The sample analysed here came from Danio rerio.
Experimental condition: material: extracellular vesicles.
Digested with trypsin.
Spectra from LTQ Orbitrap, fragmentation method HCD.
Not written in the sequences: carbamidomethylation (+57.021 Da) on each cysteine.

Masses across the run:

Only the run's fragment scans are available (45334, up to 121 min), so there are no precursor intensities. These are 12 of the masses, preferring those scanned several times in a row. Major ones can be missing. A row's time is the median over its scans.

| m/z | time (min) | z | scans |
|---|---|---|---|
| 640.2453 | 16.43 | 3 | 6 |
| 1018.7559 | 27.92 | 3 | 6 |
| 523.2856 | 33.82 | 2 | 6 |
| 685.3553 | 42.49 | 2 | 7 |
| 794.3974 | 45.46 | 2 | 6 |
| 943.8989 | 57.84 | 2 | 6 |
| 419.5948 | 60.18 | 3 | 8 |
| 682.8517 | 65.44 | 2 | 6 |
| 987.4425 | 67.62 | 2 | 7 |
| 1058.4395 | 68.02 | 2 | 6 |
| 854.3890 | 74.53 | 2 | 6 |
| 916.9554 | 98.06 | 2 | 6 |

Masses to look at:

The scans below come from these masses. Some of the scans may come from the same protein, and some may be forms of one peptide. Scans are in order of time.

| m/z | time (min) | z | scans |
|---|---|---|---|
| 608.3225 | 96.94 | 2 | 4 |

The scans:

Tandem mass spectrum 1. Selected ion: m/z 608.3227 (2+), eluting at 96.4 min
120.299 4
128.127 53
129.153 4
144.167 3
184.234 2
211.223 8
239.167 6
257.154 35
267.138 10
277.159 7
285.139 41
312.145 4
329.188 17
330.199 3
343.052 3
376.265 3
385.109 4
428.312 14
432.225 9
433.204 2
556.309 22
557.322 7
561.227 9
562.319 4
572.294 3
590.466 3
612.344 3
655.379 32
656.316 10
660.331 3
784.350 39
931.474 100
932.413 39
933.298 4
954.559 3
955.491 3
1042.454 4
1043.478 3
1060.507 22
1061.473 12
Peptide: [+42.0106]-LEFEVQVGPR
Probability correct: 85%
Source protein: Vitellogenin 1 (vtg1, Q1LWN2)
Interpreted peaks: 257.15 (a2), 267.14 (b2-H2O), 285.14 (b2), 329.19 (y3), 556.31 (y5), 557.32 (y5 13C), 561.23 (b4), 655.38 (y6), 660.33 (b5), 931.47 (y8), 1043.48 (y9-NH3), 1060.51 (y9)

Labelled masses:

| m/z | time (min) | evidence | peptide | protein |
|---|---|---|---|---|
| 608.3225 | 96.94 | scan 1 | [+42.0106]-LEFEVQVGPR | vtg1 |